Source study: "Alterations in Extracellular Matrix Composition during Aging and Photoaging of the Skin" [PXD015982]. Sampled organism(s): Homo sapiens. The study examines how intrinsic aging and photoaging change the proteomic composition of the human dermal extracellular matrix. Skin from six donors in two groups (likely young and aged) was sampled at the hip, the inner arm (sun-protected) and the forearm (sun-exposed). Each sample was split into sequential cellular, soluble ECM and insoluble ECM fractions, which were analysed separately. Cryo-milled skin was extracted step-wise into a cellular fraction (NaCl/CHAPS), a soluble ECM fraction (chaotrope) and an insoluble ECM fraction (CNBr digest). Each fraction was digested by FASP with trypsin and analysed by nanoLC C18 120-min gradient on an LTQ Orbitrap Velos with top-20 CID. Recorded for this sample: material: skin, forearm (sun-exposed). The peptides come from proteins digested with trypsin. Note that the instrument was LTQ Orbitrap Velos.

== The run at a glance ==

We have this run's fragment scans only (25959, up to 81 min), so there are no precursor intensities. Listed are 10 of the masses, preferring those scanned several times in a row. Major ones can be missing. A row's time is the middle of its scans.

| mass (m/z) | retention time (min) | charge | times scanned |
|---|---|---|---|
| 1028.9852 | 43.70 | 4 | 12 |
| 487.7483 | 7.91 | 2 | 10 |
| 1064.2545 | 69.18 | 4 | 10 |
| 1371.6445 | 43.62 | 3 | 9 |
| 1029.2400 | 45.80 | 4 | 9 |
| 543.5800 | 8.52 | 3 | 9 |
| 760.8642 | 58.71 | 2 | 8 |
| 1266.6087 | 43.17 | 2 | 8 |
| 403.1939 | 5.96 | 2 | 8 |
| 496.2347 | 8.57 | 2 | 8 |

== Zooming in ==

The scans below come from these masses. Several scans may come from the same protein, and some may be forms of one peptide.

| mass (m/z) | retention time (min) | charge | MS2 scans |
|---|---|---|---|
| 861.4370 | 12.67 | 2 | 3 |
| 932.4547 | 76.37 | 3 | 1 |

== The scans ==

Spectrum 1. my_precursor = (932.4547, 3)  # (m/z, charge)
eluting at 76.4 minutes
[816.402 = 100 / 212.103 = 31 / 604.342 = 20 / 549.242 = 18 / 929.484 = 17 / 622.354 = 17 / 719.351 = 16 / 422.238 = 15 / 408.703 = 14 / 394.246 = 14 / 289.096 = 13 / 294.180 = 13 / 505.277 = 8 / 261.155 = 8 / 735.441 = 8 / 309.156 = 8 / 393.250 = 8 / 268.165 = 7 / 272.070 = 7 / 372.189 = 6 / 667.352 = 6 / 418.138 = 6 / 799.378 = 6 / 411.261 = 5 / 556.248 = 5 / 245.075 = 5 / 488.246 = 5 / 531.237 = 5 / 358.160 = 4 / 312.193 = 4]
Interpretation: PNPITVILEDIDEC[+57.0215]QELPGLC[+57.0215]QGGK, probability 90%
Fragment matches: y8 at 816.402 | b2 at 212.103 | b6-H2O at 604.342 | y5 at 549.242 | y9 at 929.484 | b6 at 622.354 | y7 at 719.351 | b4 at 422.238 | y8(2+) at 408.703 | a4 at 394.246 | internal C[+57.0215]Q at 289.096 | internal PIT-H2O at 294.180 | b5-H2O at 505.277 | y3 at 261.155 | b7 at 735.441 | b3 at 309.156 | internal LPG at 268.165 | y4-NH3 at 372.189 | internal EC[+57.0215]Q at 418.138 | y8-NH3 at 799.378 | internal PITV at 411.261 | internal ED at 245.075 | internal LED at 358.160 | internal PIT at 312.193

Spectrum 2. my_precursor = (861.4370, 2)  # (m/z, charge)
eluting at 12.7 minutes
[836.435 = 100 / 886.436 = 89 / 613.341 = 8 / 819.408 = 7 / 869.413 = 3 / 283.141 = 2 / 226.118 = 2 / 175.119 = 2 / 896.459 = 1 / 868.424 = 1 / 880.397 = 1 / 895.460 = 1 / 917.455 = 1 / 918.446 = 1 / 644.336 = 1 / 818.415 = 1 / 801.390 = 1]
Interpretation: unassigned

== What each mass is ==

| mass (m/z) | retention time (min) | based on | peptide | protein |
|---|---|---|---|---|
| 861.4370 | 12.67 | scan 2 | no label | - |
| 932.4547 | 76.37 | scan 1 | PNPITVILEDIDEC[+57.0215]QELPGLC[+57.0215]QGGK | FBN1 |